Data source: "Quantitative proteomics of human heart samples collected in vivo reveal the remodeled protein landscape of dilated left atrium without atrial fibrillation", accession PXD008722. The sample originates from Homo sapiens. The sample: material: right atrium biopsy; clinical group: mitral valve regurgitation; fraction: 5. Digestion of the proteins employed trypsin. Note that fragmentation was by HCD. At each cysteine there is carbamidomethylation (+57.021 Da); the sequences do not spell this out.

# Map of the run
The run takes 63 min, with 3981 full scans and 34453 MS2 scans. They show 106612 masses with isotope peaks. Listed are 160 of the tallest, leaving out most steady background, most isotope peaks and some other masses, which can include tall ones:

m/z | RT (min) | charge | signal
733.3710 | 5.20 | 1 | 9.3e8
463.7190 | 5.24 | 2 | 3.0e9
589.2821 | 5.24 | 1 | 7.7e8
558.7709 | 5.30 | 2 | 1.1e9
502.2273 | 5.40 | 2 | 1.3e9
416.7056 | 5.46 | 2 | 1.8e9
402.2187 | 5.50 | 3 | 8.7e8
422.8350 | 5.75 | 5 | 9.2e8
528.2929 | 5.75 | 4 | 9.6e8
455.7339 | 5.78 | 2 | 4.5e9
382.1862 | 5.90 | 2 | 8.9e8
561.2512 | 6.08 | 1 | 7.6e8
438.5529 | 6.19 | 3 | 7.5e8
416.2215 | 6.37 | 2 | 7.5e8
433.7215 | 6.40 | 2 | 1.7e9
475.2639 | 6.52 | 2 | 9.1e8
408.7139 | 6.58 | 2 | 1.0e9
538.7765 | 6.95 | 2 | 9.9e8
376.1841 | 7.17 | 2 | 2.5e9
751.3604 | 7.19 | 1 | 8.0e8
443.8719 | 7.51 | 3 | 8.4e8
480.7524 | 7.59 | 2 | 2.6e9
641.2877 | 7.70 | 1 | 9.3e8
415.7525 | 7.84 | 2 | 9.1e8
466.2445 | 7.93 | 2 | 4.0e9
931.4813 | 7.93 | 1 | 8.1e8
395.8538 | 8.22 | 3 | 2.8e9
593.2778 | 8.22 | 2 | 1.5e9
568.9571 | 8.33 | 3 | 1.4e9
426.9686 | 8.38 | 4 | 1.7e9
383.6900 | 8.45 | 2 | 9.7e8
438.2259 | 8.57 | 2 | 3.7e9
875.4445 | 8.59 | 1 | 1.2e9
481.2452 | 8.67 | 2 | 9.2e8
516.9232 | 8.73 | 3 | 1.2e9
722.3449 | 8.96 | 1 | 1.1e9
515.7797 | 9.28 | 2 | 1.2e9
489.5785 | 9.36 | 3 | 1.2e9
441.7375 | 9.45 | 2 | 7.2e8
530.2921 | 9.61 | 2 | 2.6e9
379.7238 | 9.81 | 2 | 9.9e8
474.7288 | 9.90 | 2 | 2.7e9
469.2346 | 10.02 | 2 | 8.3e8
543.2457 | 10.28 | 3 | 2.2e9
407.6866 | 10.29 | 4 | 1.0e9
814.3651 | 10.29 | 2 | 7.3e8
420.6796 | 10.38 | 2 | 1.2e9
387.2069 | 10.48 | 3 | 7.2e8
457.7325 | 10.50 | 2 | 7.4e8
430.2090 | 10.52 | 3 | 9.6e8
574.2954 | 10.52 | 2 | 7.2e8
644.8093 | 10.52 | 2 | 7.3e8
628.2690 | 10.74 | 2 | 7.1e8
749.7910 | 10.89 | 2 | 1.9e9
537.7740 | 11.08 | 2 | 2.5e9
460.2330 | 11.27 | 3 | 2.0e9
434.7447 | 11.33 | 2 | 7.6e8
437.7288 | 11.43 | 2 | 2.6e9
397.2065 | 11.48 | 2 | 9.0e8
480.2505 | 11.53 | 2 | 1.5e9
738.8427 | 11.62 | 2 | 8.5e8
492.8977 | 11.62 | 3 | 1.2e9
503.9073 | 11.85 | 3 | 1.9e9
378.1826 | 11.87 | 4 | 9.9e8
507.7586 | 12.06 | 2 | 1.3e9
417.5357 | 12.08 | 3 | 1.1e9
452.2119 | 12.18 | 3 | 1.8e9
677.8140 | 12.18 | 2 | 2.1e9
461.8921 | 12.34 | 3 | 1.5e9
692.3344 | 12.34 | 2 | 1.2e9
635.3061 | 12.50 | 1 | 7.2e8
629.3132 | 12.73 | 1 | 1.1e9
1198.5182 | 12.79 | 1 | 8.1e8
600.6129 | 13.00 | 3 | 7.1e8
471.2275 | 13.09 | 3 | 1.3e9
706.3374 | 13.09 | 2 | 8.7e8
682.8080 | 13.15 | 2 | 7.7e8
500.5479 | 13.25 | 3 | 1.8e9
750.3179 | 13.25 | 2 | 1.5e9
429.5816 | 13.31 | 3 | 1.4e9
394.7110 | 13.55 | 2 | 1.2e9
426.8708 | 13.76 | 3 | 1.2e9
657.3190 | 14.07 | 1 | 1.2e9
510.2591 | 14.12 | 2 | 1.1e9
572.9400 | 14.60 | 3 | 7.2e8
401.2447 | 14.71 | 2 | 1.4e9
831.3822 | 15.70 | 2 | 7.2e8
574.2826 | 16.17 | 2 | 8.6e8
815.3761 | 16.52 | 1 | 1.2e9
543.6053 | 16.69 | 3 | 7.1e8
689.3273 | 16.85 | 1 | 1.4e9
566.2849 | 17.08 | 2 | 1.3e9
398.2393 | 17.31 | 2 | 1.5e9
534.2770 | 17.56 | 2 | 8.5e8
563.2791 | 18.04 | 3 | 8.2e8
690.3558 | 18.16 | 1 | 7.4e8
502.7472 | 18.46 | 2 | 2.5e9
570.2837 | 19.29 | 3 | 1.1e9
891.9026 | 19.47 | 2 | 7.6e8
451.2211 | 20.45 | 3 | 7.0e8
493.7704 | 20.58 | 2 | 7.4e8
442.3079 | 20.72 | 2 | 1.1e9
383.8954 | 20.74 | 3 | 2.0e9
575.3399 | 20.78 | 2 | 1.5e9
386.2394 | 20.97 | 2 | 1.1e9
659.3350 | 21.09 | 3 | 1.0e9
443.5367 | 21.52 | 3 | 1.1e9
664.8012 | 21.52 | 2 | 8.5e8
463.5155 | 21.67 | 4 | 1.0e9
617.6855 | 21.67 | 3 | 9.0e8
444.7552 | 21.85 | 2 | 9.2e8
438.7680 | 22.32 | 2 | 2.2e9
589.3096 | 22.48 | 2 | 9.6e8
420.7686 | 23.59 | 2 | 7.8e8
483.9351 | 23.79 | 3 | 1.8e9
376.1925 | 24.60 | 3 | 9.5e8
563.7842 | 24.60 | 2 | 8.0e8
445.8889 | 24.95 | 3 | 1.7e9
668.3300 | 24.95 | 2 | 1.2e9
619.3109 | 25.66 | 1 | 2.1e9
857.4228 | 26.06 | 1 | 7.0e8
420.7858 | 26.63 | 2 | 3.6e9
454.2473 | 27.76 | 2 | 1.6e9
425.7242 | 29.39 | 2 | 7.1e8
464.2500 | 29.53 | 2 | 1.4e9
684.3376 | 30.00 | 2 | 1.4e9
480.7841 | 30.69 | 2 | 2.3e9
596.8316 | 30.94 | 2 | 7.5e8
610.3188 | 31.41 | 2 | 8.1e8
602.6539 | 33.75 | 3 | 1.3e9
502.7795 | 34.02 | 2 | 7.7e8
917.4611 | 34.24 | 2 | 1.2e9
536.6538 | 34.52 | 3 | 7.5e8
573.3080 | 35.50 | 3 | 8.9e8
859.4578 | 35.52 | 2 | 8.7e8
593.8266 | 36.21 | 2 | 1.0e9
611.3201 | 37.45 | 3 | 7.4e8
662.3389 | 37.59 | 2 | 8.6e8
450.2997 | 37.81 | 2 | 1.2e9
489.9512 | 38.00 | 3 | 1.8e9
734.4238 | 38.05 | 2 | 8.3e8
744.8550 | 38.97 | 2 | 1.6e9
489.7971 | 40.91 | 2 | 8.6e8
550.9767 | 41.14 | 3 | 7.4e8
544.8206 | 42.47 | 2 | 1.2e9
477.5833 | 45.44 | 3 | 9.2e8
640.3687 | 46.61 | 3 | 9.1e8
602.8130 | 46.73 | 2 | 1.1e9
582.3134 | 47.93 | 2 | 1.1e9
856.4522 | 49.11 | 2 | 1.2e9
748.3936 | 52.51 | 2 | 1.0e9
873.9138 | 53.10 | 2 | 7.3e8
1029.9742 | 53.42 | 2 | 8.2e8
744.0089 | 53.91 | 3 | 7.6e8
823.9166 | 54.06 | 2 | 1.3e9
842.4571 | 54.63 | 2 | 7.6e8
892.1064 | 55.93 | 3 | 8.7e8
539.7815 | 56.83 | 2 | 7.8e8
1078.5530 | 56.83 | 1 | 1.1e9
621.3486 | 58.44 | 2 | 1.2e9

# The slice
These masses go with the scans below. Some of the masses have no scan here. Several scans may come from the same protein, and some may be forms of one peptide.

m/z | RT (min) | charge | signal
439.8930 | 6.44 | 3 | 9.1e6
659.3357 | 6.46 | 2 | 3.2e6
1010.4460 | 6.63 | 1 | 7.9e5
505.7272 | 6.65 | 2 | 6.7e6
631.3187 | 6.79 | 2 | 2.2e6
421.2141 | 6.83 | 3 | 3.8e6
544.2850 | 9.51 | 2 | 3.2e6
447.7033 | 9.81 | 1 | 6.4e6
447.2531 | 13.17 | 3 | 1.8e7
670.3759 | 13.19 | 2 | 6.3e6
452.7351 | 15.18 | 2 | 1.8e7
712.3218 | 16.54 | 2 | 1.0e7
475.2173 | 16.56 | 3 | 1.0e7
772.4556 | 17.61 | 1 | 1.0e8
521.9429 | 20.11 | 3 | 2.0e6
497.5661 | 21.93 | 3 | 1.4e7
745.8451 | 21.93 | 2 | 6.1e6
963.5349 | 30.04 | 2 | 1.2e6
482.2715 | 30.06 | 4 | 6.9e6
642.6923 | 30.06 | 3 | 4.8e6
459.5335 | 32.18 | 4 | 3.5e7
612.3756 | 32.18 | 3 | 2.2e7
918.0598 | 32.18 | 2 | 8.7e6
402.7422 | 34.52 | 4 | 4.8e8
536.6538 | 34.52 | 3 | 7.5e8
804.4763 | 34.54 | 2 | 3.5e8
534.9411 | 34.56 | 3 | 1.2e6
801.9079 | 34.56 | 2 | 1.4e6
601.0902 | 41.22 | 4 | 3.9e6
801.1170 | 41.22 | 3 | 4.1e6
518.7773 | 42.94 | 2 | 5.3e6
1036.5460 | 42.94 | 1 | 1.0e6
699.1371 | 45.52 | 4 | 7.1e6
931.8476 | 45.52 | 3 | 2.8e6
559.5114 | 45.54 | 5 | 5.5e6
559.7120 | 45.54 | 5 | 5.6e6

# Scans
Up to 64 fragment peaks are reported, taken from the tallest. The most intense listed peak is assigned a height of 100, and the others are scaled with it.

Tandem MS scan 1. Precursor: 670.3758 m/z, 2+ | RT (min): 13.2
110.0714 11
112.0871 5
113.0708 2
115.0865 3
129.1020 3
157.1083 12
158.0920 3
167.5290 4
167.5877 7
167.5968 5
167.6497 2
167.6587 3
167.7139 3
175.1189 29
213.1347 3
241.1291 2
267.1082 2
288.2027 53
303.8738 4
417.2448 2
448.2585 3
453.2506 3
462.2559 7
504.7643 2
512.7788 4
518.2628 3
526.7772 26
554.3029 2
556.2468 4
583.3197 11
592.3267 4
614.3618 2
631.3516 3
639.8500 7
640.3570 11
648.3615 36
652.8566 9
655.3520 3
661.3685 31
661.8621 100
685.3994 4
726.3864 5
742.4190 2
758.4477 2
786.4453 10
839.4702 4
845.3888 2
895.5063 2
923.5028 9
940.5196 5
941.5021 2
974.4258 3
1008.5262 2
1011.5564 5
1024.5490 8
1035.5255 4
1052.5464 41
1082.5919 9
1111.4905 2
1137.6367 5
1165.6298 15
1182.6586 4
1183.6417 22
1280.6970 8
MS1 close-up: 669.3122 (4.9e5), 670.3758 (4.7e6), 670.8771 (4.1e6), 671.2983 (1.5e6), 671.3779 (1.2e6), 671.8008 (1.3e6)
Match: RTAATLATHELR 0.99
Annotated peaks: 110.0714: imm H, 112.0871: imm R-NH3, 157.1083: y1-H2O+, 158.0920: y1-NH3+, 175.1189: y1+, 241.1291: b2-NH3+, 267.1082: int(HE), 288.2027: y2+, 417.2448: y3+, 453.2506: b9-H2O++, 462.2559: b9++, 518.2628: b10-NH3++, 526.7772: b10++, 554.3029: y4+, 583.3197: b11++, 592.3267: y11++, 614.3618: b6+, 655.3520: y5+, 661.3685: prec-H2O++, 661.8621: prec-NH3++, 685.3994: b7+, 726.3864: y6+, 758.4477: a8+, 786.4453: b8+, 839.4702: y7+, 895.5063: a9+, 923.5028: b9+, 940.5196: y8+, 1011.5564: y9+, 1024.5490: a10+, 1035.5255: b10-NH3+, 1052.5464: b10+, 1082.5919: y10+, 1137.6367: a11+, 1165.6298: b11+, 1183.6417: y11+

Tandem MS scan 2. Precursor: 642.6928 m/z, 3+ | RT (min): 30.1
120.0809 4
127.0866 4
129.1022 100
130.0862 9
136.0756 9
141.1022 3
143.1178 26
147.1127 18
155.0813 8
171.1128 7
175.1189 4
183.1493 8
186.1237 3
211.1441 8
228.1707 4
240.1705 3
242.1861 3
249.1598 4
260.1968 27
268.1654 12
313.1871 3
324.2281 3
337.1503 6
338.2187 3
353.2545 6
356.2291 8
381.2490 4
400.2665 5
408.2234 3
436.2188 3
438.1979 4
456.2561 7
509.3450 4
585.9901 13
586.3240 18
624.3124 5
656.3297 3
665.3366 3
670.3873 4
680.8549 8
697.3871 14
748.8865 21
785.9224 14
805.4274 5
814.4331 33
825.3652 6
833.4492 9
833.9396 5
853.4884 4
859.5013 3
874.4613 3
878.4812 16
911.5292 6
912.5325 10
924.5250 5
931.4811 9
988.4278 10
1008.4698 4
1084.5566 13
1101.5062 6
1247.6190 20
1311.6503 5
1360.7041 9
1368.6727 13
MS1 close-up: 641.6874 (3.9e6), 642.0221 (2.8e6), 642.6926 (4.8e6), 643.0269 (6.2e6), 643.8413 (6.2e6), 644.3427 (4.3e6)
Match: AVKGPLLYCARPPQDLK 0.99
Annotated peaks: 127.0866: int(GP-CO), 129.1022: y1-H2O+, 130.0862: y1-NH3+, 136.0756: imm Y, 141.1022: b3-H2O++, 143.1178: a2+, 147.1127: y1+, 155.0813: int(GP), 171.1128: b2+, 183.1493: int(PL-CO), 186.1237: int(KG), 211.1441: int(PL), 228.1707: int(VK), 242.1861: y2-H2O+, 260.1968: y2+, 268.1654: int(GPL), 324.2281: int(PLL), 338.2187: b4-H2O+, 356.2291: b4+, 381.2490: int(GPLL), 438.1979: int(PPQD), 585.9901: y15+++, 586.3240: y15+++ iso1, 624.3124: y10++, 680.8549: y11++, 697.3871: y6+, 785.9224: y13++, 805.4274: y14-H2O++, 814.4331: y14++, 833.9396: b15++, 853.4884: y7+, 878.4812: y15++, 924.5250: y8+, 1084.5566: y9+, 1247.6190: y10+, 1360.7041: y11+

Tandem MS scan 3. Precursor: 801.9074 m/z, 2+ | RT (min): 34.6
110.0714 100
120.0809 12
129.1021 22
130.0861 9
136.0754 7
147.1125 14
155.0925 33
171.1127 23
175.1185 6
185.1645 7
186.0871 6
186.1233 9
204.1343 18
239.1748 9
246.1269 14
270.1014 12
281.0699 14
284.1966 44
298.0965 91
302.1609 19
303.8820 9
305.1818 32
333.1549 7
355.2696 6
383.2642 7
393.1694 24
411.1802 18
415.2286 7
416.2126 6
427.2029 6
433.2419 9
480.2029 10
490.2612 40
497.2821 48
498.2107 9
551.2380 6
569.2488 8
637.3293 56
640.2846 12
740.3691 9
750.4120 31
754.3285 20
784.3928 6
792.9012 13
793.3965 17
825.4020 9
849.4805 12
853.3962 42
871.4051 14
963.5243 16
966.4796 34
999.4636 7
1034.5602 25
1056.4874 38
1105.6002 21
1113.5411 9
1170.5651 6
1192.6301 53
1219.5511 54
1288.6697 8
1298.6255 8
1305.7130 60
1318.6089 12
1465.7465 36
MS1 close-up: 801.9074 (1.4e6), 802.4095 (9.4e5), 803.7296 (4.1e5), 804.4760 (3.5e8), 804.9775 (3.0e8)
Match: HCLSAANVIFGQTGK 0.99
Annotated peaks: 110.0714: imm H, 120.0809: imm F, 129.1021: y1-H2O+, 130.0861: y1-NH3+, 147.1125: y1+, 186.0871: int(AN), 186.1233: y2-H2O+, 204.1343: y2+, 270.1014: a2+, 298.0965: b2+, 305.1818: y3+, 333.1549: int(FGQ), 393.1694: b3-H2O+, 411.1802: b3+, 415.2286: y4-H2O+, 416.2126: y4-NH3+, 427.2029: b8++, 433.2419: y4+, 480.2029: b4-H2O+, 490.2612: y5+, 498.2107: b4+, 551.2380: b5-H2O+, 569.2488: b5+, 637.3293: y6+, 640.2846: b6+, 750.4120: y7+, 754.3285: b7+, 792.9012: prec-H2O++, 793.3965: prec-NH3++, 825.4020: a8+, 849.4805: y8+, 853.3962: b8+, 963.5243: y9+, 966.4796: b9+, 1034.5602: y10+, 1105.6002: y11+, 1113.5411: b10+, 1170.5651: b11+, 1192.6301: y12+, 1298.6255: b12+, 1305.7130: y13+, 1465.7465: y14+

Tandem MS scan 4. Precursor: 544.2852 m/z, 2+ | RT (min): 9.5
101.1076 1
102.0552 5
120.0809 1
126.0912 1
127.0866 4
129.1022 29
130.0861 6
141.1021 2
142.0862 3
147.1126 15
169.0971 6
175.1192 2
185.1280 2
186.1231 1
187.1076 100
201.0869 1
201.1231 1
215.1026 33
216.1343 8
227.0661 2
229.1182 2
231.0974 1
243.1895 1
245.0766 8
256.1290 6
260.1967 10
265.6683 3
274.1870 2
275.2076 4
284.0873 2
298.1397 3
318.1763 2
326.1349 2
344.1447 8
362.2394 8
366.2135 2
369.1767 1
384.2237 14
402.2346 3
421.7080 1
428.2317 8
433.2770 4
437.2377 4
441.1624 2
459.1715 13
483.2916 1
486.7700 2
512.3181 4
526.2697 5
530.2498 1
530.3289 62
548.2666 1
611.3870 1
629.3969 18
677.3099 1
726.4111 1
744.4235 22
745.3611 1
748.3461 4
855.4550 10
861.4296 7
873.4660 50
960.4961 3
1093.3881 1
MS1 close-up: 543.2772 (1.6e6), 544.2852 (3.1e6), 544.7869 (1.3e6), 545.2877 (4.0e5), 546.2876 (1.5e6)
Match: DVEDVPASKK 0.99
Annotated peaks: 101.1076: imm K, 102.0552: imm E, 129.1022: y1-H2O+, 130.0861: y1-NH3+, 141.1021: int(PA-CO), 147.1126: y1+, 169.0971: int(PA), 187.1076: a2+, 201.1231: int(VE-CO), 215.1026: b2+, 216.1343: int(SK), 227.0661: int(ED-H2O), 229.1182: int(VE), 245.0766: int(ED), 256.1290: int(PAS), 265.6683: y5++, 275.2076: y2+, 326.1349: b3-H2O+, 344.1447: b3+, 362.2394: y3+, 384.2237: int(PASK), 428.2317: y8-H2O++, 433.2770: y4+, 437.2377: y8++, 441.1624: b4-H2O+, 459.1715: b4+, 486.7700: y9++, 512.3181: y5-H2O+, 530.3289: y5+, 611.3870: y6-H2O+, 629.3969: y6+, 726.4111: y7-H2O+, 744.4235: y7+, 855.4550: y8-H2O+, 873.4660: y8+

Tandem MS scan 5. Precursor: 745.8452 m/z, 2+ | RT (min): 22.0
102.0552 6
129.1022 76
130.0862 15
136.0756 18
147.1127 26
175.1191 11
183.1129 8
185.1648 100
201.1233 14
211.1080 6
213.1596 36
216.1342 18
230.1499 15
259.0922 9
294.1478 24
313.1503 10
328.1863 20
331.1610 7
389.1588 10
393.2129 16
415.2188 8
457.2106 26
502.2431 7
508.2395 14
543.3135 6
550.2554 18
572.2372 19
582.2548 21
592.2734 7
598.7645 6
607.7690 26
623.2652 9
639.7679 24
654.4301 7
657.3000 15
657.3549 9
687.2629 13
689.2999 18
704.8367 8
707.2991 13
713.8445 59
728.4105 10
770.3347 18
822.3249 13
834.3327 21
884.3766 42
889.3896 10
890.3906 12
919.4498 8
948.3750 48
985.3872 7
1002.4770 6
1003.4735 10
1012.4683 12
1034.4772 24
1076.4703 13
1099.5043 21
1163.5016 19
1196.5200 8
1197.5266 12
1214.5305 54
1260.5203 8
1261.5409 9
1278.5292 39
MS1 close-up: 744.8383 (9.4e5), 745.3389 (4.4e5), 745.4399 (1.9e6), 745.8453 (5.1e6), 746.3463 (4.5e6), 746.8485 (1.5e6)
Match: LVDSKNFDDYM[Oxidation]K 0.99
Annotated peaks: 129.1022: y1-H2O+, 130.0862: y1-NH3+, 136.0756: imm Y, 147.1127: y1+, 185.1648: a2+, 213.1596: b2+, 216.1342: int(SK), 230.1499: y2-CH4SO+, 294.1478: y2+, 313.1503: int(DSK-H2O), 328.1863: b3+, 331.1610: int(DSK), 393.2129: y3-CH4SO+, 415.2188: b4+, 457.2106: y3+, 508.2395: y4-CH4SO+, 543.3135: b5+, 550.2554: y9-CH4SO++, 572.2372: y4+, 582.2548: y9++, 607.7690: y10-CH4SO++, 623.2652: y5-CH4SO+, 639.7679: y10++, 657.3000: y11-CH4SO++, 657.3549: b6+, 687.2629: y5+, 689.2999: y11++, 713.8445: prec-CH4SO++, 770.3347: y6-CH4SO+, 834.3327: y6+, 884.3766: y7-CH4SO+, 919.4498: b8+, 948.3750: y7+, 1012.4683: y8-CH4SO+, 1034.4772: b9+, 1076.4703: y8+, 1099.5043: y9-CH4SO+, 1163.5016: y9+, 1214.5305: y10-CH4SO+, 1260.5203: y10-H2O+, 1278.5292: y10+

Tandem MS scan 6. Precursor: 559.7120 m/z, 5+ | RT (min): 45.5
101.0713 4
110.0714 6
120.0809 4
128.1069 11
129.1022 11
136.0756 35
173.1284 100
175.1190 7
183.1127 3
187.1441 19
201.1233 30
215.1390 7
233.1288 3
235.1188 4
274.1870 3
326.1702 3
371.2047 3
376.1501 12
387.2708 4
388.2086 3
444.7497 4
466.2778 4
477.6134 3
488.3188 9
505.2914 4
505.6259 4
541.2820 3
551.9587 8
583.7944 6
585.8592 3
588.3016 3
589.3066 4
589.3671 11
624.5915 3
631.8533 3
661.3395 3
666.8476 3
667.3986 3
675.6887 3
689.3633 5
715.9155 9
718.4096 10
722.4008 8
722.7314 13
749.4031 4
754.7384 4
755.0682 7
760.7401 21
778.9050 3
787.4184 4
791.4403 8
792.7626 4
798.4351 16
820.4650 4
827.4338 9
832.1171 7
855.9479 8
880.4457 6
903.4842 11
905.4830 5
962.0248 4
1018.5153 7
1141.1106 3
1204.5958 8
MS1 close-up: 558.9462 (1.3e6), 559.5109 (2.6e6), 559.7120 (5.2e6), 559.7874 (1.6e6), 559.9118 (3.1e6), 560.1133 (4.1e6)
Match: SIVTLDGGKLVHLQKWDGQETTLVR with an M+1 precursor 0.99
Annotated peaks: 101.0713: imm Q, 110.0714: imm H, 173.1284: a2+, 175.1190: y1+, 183.1127: b2-H2O+, 187.1441: int(TL-CO), 201.1233: b2+, 215.1390: int(TL), 274.1870: y2+, 387.2708: y3+, 488.3188: y4+, 589.3671: y5+, 666.8476: y11++, 667.3986: b13++, 718.4096: y6+, 722.4008: y19+++, 722.7314: y19+++ iso1, 760.7401: y20+++, 778.9050: y13-NH3++, 787.4184: y13++, 798.4351: y21+++, 832.1171: y22+++, 855.9479: y14++, 903.4842: y8+, 905.4830: y15++, 962.0248: y16++, 1018.5153: y9+, 1204.5958: y10+

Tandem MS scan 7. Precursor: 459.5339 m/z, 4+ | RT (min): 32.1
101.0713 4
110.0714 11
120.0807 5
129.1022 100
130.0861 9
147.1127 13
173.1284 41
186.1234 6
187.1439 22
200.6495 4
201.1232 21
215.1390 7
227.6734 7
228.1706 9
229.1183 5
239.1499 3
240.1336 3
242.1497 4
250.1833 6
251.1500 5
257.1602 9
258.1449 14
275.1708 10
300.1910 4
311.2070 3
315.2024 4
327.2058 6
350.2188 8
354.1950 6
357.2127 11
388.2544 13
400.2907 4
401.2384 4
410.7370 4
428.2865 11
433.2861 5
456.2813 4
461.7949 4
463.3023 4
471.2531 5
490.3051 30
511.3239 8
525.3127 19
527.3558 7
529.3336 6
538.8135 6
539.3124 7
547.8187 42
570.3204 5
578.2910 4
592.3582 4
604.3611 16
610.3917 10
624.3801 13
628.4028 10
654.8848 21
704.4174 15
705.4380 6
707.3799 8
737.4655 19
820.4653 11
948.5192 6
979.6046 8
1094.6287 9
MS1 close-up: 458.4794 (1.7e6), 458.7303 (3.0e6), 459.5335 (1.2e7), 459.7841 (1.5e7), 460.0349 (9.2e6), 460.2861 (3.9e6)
Match: VKSIVTLDGGKLVHLQK 0.99
Annotated peaks: 101.0713: imm Q, 110.0714: imm H, 129.1022: y1-H2O+, 130.0861: y1-NH3+, 147.1127: y1+, 173.1284: int(SI-CO), 186.1234: int(GK), 187.1439: int(TL-CO), 201.1232: int(SI), 215.1390: int(TL), 228.1706: b2+, 229.1183: int(LD), 242.1497: int(LQ), 251.1500: int(HL), 257.1602: y2-H2O+, 258.1449: y2-NH3+, 275.1708: y2+, 300.1910: int(SIV), 315.2024: b3+, 327.2058: y9+++, 350.2188: int(LVH), 388.2544: y3+, 400.2907: a4+, 401.2384: int(SIVT), 428.2865: b4+, 433.2861: y7++, 461.7949: y8++, 463.3023: int(LVHL), 490.3051: y9++, 525.3127: y4+, 527.3558: b5+, 538.8135: y10-H2O++, 539.3124: y10-H2O++ iso1, 547.8187: y10++, 604.3611: y11++, 610.3917: b6-H2O+, 624.3801: y5+, 628.4028: b6+, 654.8848: y12++, 704.4174: y13++, 737.4655: y6+, 979.6046: y9+, 1094.6287: y10+

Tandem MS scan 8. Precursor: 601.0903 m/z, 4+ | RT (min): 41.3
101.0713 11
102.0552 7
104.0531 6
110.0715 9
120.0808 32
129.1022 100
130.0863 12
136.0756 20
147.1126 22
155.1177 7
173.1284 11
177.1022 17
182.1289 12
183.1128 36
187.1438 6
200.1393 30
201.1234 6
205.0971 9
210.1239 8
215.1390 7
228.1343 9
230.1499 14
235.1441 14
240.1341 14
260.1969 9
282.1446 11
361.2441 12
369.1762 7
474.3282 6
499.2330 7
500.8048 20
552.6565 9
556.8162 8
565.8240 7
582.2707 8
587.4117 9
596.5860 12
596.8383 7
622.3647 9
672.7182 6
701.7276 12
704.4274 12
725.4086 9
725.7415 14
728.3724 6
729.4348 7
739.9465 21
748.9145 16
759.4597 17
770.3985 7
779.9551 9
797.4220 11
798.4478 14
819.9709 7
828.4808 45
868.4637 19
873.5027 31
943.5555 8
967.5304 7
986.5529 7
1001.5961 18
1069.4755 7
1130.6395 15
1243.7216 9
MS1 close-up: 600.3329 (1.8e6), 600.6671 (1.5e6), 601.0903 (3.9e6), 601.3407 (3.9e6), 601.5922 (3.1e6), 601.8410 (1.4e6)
Match: QVASMTKPTTIIEKNGDILTLK 0.99
Annotated peaks: 101.0713: a1+, 102.0552: imm E, 104.0531: imm M, 129.1022: y1-H2O+, 130.0863: y1-NH3+, 147.1126: y1+, 187.1438: int(TI-CO), 200.1393: a2+, 210.1239: b2-H2O+, 215.1390: int(TI), 228.1343: b2+, 230.1499: int(TK), 260.1969: y2+, 282.1446: b3-NH3+, 361.2441: y3+, 369.1762: b4-NH3+, 474.3282: y4+, 499.2330: b5-H2O+, 552.6565: y15+++, 556.8162: y10-H2O++, 565.8240: y10++, 587.4117: y5+, 596.5860: prec-H2O++++, 596.8383: prec-NH3++++, 622.3647: y11++, 672.7182: y18+++, 701.7276: y19+++, 725.4086: y20+++, 725.7415: y20+++ iso1, 728.3724: b7-H2O+, 729.4348: y13++, 759.4597: y7+, 779.9551: y14++, 819.9709: y15-NH3++, 828.4808: y15++, 873.5027: y8+, 1001.5961: y9+, 1130.6395: y10+, 1243.7216: y11+

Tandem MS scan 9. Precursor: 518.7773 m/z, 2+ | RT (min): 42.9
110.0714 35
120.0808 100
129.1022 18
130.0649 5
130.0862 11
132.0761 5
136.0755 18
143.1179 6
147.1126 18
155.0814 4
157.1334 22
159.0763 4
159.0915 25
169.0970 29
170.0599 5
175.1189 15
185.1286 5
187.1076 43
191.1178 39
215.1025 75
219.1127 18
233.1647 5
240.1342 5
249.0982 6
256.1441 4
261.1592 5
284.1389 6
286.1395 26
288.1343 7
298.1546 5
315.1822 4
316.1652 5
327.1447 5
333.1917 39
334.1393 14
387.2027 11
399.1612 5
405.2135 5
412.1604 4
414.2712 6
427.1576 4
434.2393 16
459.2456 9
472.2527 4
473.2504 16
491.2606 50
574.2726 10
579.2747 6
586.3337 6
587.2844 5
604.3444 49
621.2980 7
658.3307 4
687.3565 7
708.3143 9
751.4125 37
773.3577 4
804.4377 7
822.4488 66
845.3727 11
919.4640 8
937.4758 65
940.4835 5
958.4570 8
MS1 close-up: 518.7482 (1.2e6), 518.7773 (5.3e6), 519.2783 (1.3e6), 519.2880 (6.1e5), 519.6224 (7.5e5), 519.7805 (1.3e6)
Match: VDAFLGTWK 0.99
Annotated peaks: 120.0808: imm F, 129.1022: y1-H2O+, 130.0862: y1-NH3+, 147.1126: y1+, 159.0763: int(GT), 159.0915: imm W, 187.1076: a2+, 191.1178: int(AF-CO), 215.1025: b2+, 219.1127: int(AF), 233.1647: int(FL-CO), 261.1592: int(FL), 286.1395: b3+, 288.1343: int(TW), 315.1822: y2-H2O+, 316.1652: y2-NH3+, 333.1917: y2+, 334.1393: int(DAF), 434.2393: y3+, 473.2504: y4-H2O+, 491.2606: y4+, 586.3337: y5-H2O+, 604.3444: y5+, 751.4125: y6+, 804.4377: y7-H2O+, 822.4488: y7+, 919.4640: y8-H2O+, 937.4758: y8+

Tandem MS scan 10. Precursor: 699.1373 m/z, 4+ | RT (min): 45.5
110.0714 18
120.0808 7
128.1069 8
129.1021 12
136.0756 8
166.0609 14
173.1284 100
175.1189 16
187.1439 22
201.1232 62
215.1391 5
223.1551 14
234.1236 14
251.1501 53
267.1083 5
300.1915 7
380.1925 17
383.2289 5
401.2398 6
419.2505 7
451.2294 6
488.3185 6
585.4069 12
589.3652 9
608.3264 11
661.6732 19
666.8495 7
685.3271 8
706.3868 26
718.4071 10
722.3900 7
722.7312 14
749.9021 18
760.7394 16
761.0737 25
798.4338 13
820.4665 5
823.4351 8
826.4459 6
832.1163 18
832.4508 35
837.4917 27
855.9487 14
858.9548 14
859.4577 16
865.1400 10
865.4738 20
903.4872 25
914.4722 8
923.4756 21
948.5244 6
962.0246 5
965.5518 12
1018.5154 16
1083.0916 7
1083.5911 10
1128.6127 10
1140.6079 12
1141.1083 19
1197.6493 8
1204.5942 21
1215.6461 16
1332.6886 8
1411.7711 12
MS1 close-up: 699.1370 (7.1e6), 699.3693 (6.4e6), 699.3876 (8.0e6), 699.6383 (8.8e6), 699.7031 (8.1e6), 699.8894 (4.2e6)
Match: SIVTLDGGKLVHLQKWDGQETTLVR 0.99
Annotated peaks: 110.0714: imm H, 173.1284: a2+, 175.1189: y1+, 187.1439: int(TL-CO), 201.1232: b2+, 215.1391: int(TL), 223.1551: int(HL-CO), 251.1501: int(HL), 300.1915: b3+, 383.2289: b4-H2O+, 401.2398: b4+, 488.3185: y4+, 589.3652: y5+, 666.8495: y11++, 718.4071: y6+, 760.7394: y20+++, 761.0737: y20+++ iso1, 798.4338: y21+++, 832.1163: y22+++, 832.4508: y22+++ iso1, 855.9487: y14++, 865.1400: y23+++, 865.4738: y23+++ iso1, 903.4872: y8+, 962.0246: y16++, 1018.5154: y9+, 1083.0916: y19++, 1083.5911: y19++ iso1, 1140.6079: y20++, 1141.1083: y20++ iso1, 1204.5942: y10+, 1332.6886: y11+

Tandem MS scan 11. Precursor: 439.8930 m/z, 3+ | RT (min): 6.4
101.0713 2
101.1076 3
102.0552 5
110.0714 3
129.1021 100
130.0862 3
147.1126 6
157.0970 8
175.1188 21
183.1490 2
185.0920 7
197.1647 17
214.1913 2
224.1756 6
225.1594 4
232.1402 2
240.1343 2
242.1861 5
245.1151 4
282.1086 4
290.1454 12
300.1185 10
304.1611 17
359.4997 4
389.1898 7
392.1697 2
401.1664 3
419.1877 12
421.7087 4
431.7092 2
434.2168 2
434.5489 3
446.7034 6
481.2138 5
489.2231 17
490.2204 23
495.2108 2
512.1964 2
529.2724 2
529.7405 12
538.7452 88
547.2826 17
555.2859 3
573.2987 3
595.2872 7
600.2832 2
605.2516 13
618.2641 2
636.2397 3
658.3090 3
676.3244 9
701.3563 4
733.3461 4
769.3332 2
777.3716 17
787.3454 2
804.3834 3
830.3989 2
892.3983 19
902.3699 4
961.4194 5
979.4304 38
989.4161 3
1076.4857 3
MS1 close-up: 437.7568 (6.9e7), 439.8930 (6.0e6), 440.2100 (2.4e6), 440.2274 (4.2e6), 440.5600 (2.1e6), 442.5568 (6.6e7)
Match: KLPSDTEKEDR 0.99
Annotated peaks: 101.1076: a1+, 102.0552: imm E, 157.0970: int(PS-CO), 175.1188: y1+, 185.0920: int(PS), 214.1913: a2+, 224.1756: b2-H2O+, 225.1594: b2-NH3+, 242.1861: b2+, 282.1086: int(PSD-H2O), 290.1454: y2+, 300.1185: int(PSD), 359.4997: y9+++, 389.1898: y6++, 401.1664: int(PSDT), 419.1877: y3+, 434.2168: prec-NH3+++, 434.5489: prec-NH3+++ iso1, 446.7034: y7++, 481.2138: y8-H2O++, 490.2204: y8++, 529.2724: y4-H2O+, 529.7405: y9-H2O++, 538.7452: y9++, 547.2826: y4+, 595.2872: y10++, 658.3090: y5-H2O+, 676.3244: y5+, 777.3716: y6+, 892.3983: y7+, 961.4194: y8-H2O+, 979.4304: y8+, 1076.4857: y9+
Probable second peptide in the scan: VRDTTQEPCGR, 3+, precursor 440.21. Ions: 232.1402: y2+, 392.1697: y3+, 489.2231: y4+, 573.2987: b5+, 618.2641: y5+, 701.3563: b6+, 830.3989: b7+

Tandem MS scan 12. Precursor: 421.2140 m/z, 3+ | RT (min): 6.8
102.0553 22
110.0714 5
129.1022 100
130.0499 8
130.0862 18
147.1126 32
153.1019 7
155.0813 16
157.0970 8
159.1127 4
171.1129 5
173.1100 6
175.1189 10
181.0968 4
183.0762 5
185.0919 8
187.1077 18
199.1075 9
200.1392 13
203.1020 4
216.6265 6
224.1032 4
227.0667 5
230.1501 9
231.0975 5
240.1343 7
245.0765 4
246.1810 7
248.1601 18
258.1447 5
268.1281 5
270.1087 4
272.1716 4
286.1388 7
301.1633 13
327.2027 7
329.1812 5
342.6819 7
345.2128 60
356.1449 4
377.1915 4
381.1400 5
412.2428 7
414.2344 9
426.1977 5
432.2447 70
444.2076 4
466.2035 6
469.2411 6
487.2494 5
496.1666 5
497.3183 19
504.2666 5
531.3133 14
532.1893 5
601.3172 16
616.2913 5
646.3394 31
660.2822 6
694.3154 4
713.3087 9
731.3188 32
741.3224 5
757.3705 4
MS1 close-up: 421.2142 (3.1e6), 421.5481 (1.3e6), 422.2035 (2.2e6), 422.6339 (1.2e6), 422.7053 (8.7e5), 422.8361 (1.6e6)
Match: AKEGTEDVSPTK 0.99
Annotated peaks: 102.0553: imm E, 129.1022: y1-H2O+, 130.0862: y1-NH3+, 147.1126: y1+, 159.1127: int(VS-CO), 171.1129: int(PT-CO), 173.1100: y3++, 181.0968: int(PT-H2O), 185.0919: b4-NH3++, 187.1077: int(VS), 199.1075: int(PT), 200.1392: b2+, 203.1020: int(TE-CO), 216.6265: y4++, 227.0667: int(ED-H2O), 230.1501: y2-H2O+, 231.0975: int(TE), 240.1343: int(KE-H2O), 245.0765: int(ED), 248.1601: y2+, 258.1447: int(KE), 268.1281: int(SPT-H2O), 286.1388: int(SPT), 327.2027: y3-H2O+, 329.1812: b3+, 345.2128: y3+, 414.2344: y4-H2O+, 432.2447: y4+, 469.2411: b5-H2O+, 487.2494: b5+, 531.3133: y5+, 616.2913: b6+, 646.3394: y6+, 713.3087: b7-H2O+, 731.3188: b7+, 757.3705: y7-H2O+

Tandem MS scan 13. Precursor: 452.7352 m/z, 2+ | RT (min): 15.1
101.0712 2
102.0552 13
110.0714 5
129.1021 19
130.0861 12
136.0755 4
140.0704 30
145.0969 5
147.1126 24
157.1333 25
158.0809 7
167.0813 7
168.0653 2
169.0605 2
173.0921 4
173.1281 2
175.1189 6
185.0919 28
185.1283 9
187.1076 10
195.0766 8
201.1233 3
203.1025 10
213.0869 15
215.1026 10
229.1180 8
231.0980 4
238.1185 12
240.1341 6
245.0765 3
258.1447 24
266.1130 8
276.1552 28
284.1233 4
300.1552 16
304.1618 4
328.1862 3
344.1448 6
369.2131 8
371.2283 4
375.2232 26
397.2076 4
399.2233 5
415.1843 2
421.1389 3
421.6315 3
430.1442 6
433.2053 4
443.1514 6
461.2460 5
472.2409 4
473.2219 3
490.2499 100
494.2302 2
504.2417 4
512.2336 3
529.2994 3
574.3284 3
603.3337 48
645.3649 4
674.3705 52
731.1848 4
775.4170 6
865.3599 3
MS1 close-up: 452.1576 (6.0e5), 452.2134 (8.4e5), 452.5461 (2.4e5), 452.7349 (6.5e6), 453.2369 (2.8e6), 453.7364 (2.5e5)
Match: ETAIDVEK 0.99
Annotated peaks: 102.0552: a1+, 129.1021: y1-H2O+, 130.0861: y1-NH3+, 145.0969: int(TA-CO), 147.1126: y1+, 157.1333: int(AI-CO), 173.0921: int(TA), 185.1283: int(AI), 187.1076: int(DV-CO), 201.1233: int(ID-CO), 203.1025: a2+, 213.0869: b2-H2O+, 215.1026: int(DV), 229.1180: int(ID), 231.0980: b2+, 258.1447: y2-H2O+, 276.1552: y2+, 284.1233: b3-H2O+, 300.1552: int(AID), 328.1862: int(IDV), 344.1448: int(DVE), 375.2232: y3+, 397.2076: b4-H2O+, 399.2233: int(AIDV), 472.2409: y4-H2O+, 473.2219: y4-NH3+, 490.2499: y4+, 512.2336: b5-H2O+, 603.3337: y5+, 674.3705: y6+, 775.4170: y7+

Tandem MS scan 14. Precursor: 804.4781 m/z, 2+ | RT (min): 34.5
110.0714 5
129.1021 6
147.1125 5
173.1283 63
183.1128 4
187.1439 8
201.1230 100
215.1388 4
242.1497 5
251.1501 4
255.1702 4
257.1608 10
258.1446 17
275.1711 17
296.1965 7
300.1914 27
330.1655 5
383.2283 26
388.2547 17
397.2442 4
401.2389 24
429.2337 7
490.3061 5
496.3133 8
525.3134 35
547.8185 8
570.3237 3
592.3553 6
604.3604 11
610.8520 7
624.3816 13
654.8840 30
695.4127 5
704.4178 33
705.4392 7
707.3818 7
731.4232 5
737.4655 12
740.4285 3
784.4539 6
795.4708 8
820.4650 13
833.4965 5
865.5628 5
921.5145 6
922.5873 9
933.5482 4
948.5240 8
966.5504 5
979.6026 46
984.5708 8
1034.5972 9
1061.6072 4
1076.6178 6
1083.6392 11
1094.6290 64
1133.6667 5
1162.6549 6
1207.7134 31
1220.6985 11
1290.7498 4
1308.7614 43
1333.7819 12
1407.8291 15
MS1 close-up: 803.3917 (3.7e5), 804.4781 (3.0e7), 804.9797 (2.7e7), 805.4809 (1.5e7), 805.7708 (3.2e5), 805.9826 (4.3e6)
Against scan 7, the neutral mass is about 227.16 Da lighter. Shared peaks include scan 7's y6+, y9+, y9++, y10+, y10++, y11++, y12++ and y13++. Moved by the same mass: that scan's b4+ to 201.1230 (b2+ here), b5+ to 300.1914 (b3+ here), b6+ to 401.2389 (b4+ here).
Match: SIVTLDGGKLVHLQK 0.99
Annotated peaks: 110.0714: imm H, 129.1021: y1-H2O+, 147.1125: y1+, 173.1283: a2+, 183.1128: b2-H2O+, 187.1439: int(TL-CO), 201.1230: b2+, 215.1388: int(TL), 242.1497: int(LQ), 251.1501: int(HL), 257.1608: y2-H2O+, 258.1446: y2-NH3+, 275.1711: y2+, 300.1914: b3+, 330.1655: int(TLD), 383.2283: b4-H2O+, 388.2547: y3+, 401.2389: b4+, 429.2337: int(VTLD), 490.3061: y9++, 496.3133: b5-H2O+, 525.3134: y4+, 547.8185: y10++, 604.3604: y11++, 610.8520: b12++, 624.3816: y5+, 654.8840: y12++, 695.4127: y13-H2O++, 704.4178: y13++, 731.4232: b14++, 737.4655: y6+, 795.4708: prec-H2O++, 865.5628: y7+, 922.5873: y8+, 979.6026: y9+, 984.5708: b10+, 1076.6178: y10-H2O+, 1083.6392: b11+, 1094.6290: y10+, 1207.7134: y11+, 1220.6985: b12+, 1290.7498: y12-H2O+, 1308.7614: y12+, 1333.7819: b13+, 1407.8291: y13+

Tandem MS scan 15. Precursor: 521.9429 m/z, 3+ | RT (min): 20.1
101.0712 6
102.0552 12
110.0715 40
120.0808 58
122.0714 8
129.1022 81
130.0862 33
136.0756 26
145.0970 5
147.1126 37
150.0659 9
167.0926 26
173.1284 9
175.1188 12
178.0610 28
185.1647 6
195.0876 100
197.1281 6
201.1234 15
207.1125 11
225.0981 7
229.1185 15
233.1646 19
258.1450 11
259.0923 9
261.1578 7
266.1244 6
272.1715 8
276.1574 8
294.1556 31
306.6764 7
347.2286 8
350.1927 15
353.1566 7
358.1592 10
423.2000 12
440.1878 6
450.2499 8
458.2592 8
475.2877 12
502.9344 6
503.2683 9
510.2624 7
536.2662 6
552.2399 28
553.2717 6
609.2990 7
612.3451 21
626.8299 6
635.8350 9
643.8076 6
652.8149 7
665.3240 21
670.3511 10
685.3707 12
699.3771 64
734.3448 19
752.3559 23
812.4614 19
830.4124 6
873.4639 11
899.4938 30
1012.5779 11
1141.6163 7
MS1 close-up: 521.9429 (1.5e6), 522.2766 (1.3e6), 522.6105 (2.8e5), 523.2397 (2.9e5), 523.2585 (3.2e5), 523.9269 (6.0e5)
Match: GHVEELSISHQSLK 0.99
Annotated peaks: 101.0712: imm Q, 102.0552: imm E, 110.0715: imm H, 129.1022: y1-H2O+, 130.0862: y1-NH3+, 147.1126: y1+, 167.0926: a2+, 173.1284: int(LS-CO), 195.0876: b2+, 201.1234: int(LS), 225.0981: int(SH), 229.1185: int(VE), 259.0923: int(EE), 266.1244: int(HQ), 294.1556: b3+, 306.6764: y5++, 347.2286: y3+, 350.1927: y6++, 353.1566: int(SHQ), 358.1592: int(VEE), 423.2000: b4+, 440.1878: int(SHQS), 450.2499: y8++, 458.2592: y4-NH3+, 475.2877: y4+, 502.9344: y13+++, 503.2683: y13+++ iso1, 536.2662: b10-H2O++, 552.2399: b5+, 609.2990: b11++, 612.3451: y5+, 626.8299: y11-H2O++, 635.8350: y11++, 643.8076: b12-H2O++, 652.8149: b12++, 665.3240: b6+, 685.3707: y12++, 699.3771: y6+, 734.3448: b7-H2O+, 752.3559: b7+, 812.4614: y7+, 899.4938: y8+, 1012.5779: y9+, 1141.6163: y10+

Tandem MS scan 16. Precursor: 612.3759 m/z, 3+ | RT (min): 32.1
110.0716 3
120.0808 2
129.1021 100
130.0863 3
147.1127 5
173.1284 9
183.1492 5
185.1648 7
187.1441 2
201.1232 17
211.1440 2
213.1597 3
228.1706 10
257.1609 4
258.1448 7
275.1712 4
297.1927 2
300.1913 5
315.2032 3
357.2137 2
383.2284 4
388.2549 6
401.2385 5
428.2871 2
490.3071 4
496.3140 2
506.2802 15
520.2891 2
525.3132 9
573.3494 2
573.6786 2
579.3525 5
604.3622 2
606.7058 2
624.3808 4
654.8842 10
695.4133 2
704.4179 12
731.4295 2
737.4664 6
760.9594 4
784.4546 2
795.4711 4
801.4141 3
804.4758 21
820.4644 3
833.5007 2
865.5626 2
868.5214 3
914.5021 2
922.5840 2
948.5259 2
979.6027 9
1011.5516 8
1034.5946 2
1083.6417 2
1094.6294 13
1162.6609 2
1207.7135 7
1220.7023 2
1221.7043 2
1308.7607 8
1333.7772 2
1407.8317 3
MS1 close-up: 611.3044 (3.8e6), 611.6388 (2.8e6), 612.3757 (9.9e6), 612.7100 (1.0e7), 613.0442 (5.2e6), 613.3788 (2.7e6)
The same neutral mass as scan 7, at another charge and at about the same time. Shared peaks include that scan's y5+, y6+, y9+, y9++, y10+, y11++, y12++ and y13++.
Match: VKSIVTLDGGKLVHLQK 0.99
Annotated peaks: 110.0716: imm H, 129.1021: y1-H2O+, 130.0863: y1-NH3+, 147.1127: y1+, 173.1284: int(SI-CO), 185.1648: int(IV-CO), 201.1232: int(SI), 211.1440: b2-NH3+, 213.1597: int(IV), 228.1706: b2+, 257.1609: y2-H2O+, 258.1448: y2-NH3+, 275.1712: y2+, 297.1927: b3-H2O+, 300.1913: int(SIV), 315.2032: b3+, 388.2549: y3+, 401.2385: int(SIVT), 428.2871: b4+, 490.3071: y9++, 525.3132: y4+, 579.3525: y16+++, 604.3622: y11++, 624.3808: y5+, 654.8842: y12++, 695.4133: y13-H2O++, 704.4179: y13++, 737.4664: y6+, 760.9594: y14++, 795.4711: y15-H2O++, 804.4758: y15++, 865.5626: y7+, 868.5214: y16++, 922.5840: y8+, 979.6027: y9+, 1094.6294: y10+, 1207.7135: y11+, 1308.7607: y12+, 1407.8317: y13+

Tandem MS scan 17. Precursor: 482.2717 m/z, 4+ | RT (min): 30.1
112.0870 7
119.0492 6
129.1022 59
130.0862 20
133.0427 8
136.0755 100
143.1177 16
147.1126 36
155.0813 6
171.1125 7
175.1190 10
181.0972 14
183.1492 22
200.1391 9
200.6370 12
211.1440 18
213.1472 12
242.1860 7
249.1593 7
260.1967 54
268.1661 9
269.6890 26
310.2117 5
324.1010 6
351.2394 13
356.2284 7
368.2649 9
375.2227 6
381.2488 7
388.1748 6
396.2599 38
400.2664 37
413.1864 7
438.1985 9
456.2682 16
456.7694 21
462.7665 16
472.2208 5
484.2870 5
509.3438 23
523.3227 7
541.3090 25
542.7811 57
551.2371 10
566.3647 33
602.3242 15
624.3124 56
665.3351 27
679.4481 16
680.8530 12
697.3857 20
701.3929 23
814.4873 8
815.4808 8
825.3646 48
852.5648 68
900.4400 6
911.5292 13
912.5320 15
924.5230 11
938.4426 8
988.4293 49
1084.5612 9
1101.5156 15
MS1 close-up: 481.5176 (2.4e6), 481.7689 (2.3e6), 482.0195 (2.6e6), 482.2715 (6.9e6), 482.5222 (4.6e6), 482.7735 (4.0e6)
The same neutral mass as scan 2, in a different charge state and at about the same time. Recurring here: scan 2's b4+, y1+, y2+, y6+, y8+, y9+, y10++ and y11++.
Match: AVKGPLLYCARPPQDLK 0.99
Annotated peaks: 112.0870: imm R-NH3, 129.1022: y1-H2O+, 130.0862: y1-NH3+, 133.0427: imm C(cam), 136.0755: imm Y, 143.1177: a2+, 147.1126: y1+, 171.1125: b2+, 242.1860: y2-H2O+, 260.1967: y2+, 268.1661: int(GPL), 356.2284: b4+, 375.2227: y3+, 381.2488: int(GPLL), 388.1748: int(CAR), 396.2599: int(KGPL), 438.1985: int(PPQD), 462.7665: y8++, 542.7811: y9++, 551.2371: int(YCAR), 566.3647: b6+, 624.3124: y10++, 679.4481: b7+, 680.8530: y11++, 697.3857: y6+, 924.5230: y8+, 1084.5612: y9+

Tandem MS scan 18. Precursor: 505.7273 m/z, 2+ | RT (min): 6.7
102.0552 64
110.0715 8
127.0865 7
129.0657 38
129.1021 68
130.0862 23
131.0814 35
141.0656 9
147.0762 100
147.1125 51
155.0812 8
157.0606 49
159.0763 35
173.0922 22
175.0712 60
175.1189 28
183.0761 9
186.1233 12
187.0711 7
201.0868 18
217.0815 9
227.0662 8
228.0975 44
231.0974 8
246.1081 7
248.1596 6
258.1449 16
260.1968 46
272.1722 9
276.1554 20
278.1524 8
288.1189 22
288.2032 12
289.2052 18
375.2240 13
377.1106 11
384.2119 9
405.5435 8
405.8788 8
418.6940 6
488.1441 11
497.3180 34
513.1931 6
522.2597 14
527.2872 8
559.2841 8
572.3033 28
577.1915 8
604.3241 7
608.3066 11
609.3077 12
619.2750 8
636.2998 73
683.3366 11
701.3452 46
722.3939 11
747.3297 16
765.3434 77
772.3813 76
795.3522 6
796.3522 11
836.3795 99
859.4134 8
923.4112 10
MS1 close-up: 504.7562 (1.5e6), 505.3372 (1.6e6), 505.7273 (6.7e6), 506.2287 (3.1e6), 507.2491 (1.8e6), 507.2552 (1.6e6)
Match: SSAENM[Oxidation]DLK 0.99
Annotated peaks: 102.0552: imm E, 129.1021: y1-H2O+, 130.0862: y1-NH3+, 131.0814: int(SA-CO), 141.0656: int(SA-H2O), 147.0762: a2+, 147.1125: y1+, 157.0606: b2-H2O+, 159.0763: int(SA), 173.0922: int(AE-CO), 175.0712: b2+, 183.0761: int(AE-H2O), 201.0868: int(AE), 228.0975: b3-H2O+, 246.1081: b3+, 260.1968: y2+, 288.1189: int(SAE), 375.2240: y3+, 377.1106: int(NM[Oxidation]D), 418.6940: y7++, 522.2597: y4+, 572.3033: y5-CH4SO+, 619.2750: y5-NH3+, 636.2998: y5+, 701.3452: y6-CH4SO+, 747.3297: y6-H2O+, 765.3434: y6+, 772.3813: y7-CH4SO+, 836.3795: y7+, 859.4134: y8-CH4SO+, 923.4112: y8+

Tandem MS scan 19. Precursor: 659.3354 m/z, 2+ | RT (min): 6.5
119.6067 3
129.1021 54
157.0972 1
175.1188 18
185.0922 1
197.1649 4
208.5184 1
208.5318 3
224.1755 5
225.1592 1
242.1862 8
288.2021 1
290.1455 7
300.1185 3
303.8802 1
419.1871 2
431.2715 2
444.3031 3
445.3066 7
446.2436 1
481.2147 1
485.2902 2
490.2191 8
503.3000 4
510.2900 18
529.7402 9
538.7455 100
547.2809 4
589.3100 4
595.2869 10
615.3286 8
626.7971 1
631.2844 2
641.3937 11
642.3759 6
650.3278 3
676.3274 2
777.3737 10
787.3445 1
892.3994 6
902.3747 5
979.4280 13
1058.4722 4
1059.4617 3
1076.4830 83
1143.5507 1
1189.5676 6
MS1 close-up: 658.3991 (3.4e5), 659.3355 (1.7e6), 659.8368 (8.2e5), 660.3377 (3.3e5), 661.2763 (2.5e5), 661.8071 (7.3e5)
Same neutral mass as scan 11, in a different charge state and at about the same time. The peaks in common include that scan's y5+, y6+, y7+, y8+, y8++, y9+, y9++ and y10++.
Match: KLPSDTEKEDR 0.99
Annotated peaks: 157.0972: int(PS-CO), 175.1188: y1+, 185.0922: int(PS), 224.1755: b2-H2O+, 225.1592: b2-NH3+, 242.1862: b2+, 290.1455: y2+, 300.1185: int(PSD), 419.1871: y3+, 481.2147: y8-H2O++, 490.2191: y8++, 529.7402: y9-H2O++, 538.7455: y9++, 547.2809: y4+, 595.2869: y10++, 650.3278: prec-H2O++, 676.3274: y5+, 777.3737: y6+, 892.3994: y7+, 979.4280: y8+, 1058.4722: y9-H2O+, 1059.4617: y9-NH3+, 1076.4830: y9+, 1143.5507: b10+, 1189.5676: y10+

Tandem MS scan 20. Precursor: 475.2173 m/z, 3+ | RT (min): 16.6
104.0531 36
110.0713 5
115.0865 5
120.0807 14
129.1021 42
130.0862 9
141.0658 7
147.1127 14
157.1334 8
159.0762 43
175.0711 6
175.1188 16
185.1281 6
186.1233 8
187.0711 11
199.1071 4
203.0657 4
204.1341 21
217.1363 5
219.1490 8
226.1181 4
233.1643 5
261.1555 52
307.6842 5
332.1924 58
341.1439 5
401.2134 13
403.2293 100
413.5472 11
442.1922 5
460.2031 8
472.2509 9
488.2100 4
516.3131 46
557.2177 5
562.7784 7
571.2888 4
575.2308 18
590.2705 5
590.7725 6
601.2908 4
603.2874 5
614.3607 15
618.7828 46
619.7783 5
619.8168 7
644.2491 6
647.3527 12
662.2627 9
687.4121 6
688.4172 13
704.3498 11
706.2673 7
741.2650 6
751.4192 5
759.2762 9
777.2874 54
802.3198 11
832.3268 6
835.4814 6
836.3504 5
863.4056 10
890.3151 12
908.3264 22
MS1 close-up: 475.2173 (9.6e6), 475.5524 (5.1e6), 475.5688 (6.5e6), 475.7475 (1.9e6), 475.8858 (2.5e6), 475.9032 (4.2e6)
Match: DSKEDSDMLAAGGK 0.99
Annotated peaks: 104.0531: imm M, 129.1021: y1-H2O+, 130.0862: y1-NH3+, 147.1127: y1+, 157.1334: int(LA-CO), 175.0711: a2+, 185.1281: int(LA), 186.1233: y2-H2O+, 203.0657: b2+, 204.1341: y2+, 261.1555: y3+, 332.1924: y4+, 403.2293: y5+, 442.1922: b4-H2O+, 460.2031: b4+, 516.3131: y6+, 557.2177: b5-H2O+, 575.2308: b5+, 644.2491: b6-H2O+, 647.3527: y7+, 662.2627: b6+, 759.2762: b7-H2O+, 777.2874: b7+, 890.3151: b8-H2O+, 908.3264: b8+

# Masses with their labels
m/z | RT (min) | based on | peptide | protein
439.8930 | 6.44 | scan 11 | KLPSDTEKEDR | RTN4
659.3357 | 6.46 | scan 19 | KLPSDTEKEDR | RTN4
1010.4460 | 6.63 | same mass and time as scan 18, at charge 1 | SSAENM[Oxidation]DLK | RTN4
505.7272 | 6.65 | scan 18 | SSAENM[Oxidation]DLK | RTN4
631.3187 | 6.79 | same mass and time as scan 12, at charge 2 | AKEGTEDVSPTK | TRDN
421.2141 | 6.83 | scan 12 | AKEGTEDVSPTK | TRDN
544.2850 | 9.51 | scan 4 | DVEDVPASKK | TRDN
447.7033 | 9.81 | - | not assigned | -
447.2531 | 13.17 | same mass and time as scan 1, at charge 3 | RTAATLATHELR | LRRC47
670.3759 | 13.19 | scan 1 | RTAATLATHELR | LRRC47
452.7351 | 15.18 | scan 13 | ETAIDVEK | TRDN
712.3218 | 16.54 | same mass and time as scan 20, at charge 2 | DSKEDSDMLAAGGK | RTN4
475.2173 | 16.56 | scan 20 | DSKEDSDMLAAGGK | RTN4
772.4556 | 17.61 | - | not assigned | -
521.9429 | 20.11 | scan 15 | GHVEELSISHQSLK | DST
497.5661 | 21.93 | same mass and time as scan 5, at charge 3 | LVDSKNFDDYM[Oxidation]K | FABP3
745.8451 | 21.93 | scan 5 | LVDSKNFDDYM[Oxidation]K | FABP3
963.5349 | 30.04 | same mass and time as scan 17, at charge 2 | AVKGPLLYCARPPQDLK | LRRC47
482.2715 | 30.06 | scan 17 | AVKGPLLYCARPPQDLK | LRRC47
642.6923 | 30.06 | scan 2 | AVKGPLLYCARPPQDLK | LRRC47
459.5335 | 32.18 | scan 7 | VKSIVTLDGGKLVHLQK | FABP3
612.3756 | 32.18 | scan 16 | VKSIVTLDGGKLVHLQK | FABP3
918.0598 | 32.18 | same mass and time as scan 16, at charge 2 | VKSIVTLDGGKLVHLQK | FABP3
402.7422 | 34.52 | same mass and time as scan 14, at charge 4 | SIVTLDGGKLVHLQK | FABP3
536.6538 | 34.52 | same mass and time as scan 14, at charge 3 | SIVTLDGGKLVHLQK | FABP3
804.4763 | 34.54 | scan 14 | SIVTLDGGKLVHLQK | FABP3
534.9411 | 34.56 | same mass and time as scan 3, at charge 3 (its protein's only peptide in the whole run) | HCLSAANVIFGQTGK | KIFBP (rests on one peptide)
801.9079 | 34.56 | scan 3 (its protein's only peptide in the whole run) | HCLSAANVIFGQTGK | KIFBP (rests on one peptide)
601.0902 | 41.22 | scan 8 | QVASMTKPTTIIEKNGDILTLK | FABP3
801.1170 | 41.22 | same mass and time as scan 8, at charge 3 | QVASMTKPTTIIEKNGDILTLK | FABP3
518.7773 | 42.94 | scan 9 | VDAFLGTWK | FABP3
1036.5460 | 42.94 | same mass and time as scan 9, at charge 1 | VDAFLGTWK | FABP3
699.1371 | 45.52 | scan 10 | SIVTLDGGKLVHLQKWDGQETTLVR | FABP3
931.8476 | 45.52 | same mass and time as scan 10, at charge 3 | SIVTLDGGKLVHLQKWDGQETTLVR | FABP3
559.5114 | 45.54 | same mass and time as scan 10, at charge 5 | SIVTLDGGKLVHLQKWDGQETTLVR | FABP3
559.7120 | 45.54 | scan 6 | SIVTLDGGKLVHLQKWDGQETTLVR with an M+1 precursor | FABP3

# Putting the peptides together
- Scans 1, 2 and 17: 2 peptides of Leucine-rich repeat-containing protein 47 (LRRC47, Q8N1G4). These scans cover residues 370-398 of its 583 residues.
- Scans 4, 12 and 13: 3 peptides of Triadin (TRDN, Q13061). These scans cover residues 342-349 and 660-681 of its 729 residues.
- Scans 5, 6, 7, 8, 9, 10, 14 and 16: 6 peptides of Fatty acid-binding protein, heart (FABP3, P05413). These scans cover residues 2-22, 32-53 and 81-107 of its 133 residues.
- Scans 11, 18, 19 and 20: 3 peptides of Reticulon-4 (RTN4, Q9NQC3). These scans cover residues 202-210, 398-411 and 980-990 of its 1192 residues.